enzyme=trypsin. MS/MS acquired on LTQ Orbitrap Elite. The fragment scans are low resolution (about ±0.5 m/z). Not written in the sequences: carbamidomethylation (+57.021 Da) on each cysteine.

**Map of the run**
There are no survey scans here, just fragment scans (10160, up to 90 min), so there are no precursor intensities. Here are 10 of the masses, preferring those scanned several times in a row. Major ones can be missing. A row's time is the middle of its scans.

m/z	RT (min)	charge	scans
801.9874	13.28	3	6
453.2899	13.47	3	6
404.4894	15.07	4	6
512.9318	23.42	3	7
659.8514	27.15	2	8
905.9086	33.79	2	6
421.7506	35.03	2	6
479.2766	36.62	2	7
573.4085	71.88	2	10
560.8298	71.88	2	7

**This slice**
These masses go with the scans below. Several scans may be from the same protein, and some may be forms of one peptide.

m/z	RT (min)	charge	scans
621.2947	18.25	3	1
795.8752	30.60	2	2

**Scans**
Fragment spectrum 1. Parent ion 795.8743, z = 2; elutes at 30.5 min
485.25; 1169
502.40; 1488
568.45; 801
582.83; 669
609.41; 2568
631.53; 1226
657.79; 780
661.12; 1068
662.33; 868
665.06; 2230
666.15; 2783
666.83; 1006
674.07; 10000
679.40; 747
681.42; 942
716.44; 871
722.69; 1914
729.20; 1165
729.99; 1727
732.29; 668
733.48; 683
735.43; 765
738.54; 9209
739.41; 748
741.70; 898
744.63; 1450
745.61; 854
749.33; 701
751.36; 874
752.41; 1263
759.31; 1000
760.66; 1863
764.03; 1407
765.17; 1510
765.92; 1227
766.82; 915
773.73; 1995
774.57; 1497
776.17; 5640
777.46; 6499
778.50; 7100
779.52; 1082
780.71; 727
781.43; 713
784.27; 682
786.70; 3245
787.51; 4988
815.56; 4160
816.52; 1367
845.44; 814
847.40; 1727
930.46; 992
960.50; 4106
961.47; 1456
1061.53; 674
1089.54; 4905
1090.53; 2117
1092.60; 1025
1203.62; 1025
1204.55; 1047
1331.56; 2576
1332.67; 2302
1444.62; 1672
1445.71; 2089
Possible sequences: {"DEERMDALENQLK": 0.99}
Marked peaks: 502.40 y4 | 609.41 y10++ | 631.53 y5 | 674.07 y11++ | 738.54 y12++ | 744.63 y6 | 745.61 y6 isotope | 759.31 b6-NH3 | 786.70 p-H2O++ | 815.56 y7 | 816.52 y7 isotope | 847.40 b7 | 930.46 y8 | 960.50 b8 | 961.47 b8 isotope | 1089.54 b9 | 1090.53 b9 isotope | 1203.62 b10 | 1331.56 b11 | 1332.67 b11 isotope | 1444.62 b12

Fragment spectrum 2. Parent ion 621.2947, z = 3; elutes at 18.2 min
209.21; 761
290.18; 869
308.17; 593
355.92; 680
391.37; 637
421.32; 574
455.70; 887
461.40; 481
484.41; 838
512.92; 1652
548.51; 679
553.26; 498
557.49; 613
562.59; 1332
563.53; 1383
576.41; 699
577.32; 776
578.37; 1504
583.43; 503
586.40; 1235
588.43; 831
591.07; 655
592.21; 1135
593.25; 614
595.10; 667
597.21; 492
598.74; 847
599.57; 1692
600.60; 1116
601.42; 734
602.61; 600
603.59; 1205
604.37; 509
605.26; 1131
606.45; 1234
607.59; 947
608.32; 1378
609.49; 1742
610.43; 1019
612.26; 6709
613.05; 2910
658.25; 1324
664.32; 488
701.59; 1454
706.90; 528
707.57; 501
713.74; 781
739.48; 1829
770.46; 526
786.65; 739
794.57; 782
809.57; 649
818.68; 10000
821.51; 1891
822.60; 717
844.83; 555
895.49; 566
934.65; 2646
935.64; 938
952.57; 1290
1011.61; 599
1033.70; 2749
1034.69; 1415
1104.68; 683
Possible sequences: {"RGEHTEAEGGVYDISNK": 0.99}
Marked peaks: 391.37 b7++ | 455.70 b8++ | 461.40 y4 | 484.41 b9++ | 512.92 b10++ | 562.59 b11++ | 576.41 y5 | 701.59 b13++ | 739.48 y6 | 895.49 y8 | 952.57 y9

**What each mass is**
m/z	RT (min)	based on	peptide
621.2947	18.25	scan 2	RGEHTEAEGGVYDISNK
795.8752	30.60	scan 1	DEERMDALENQLK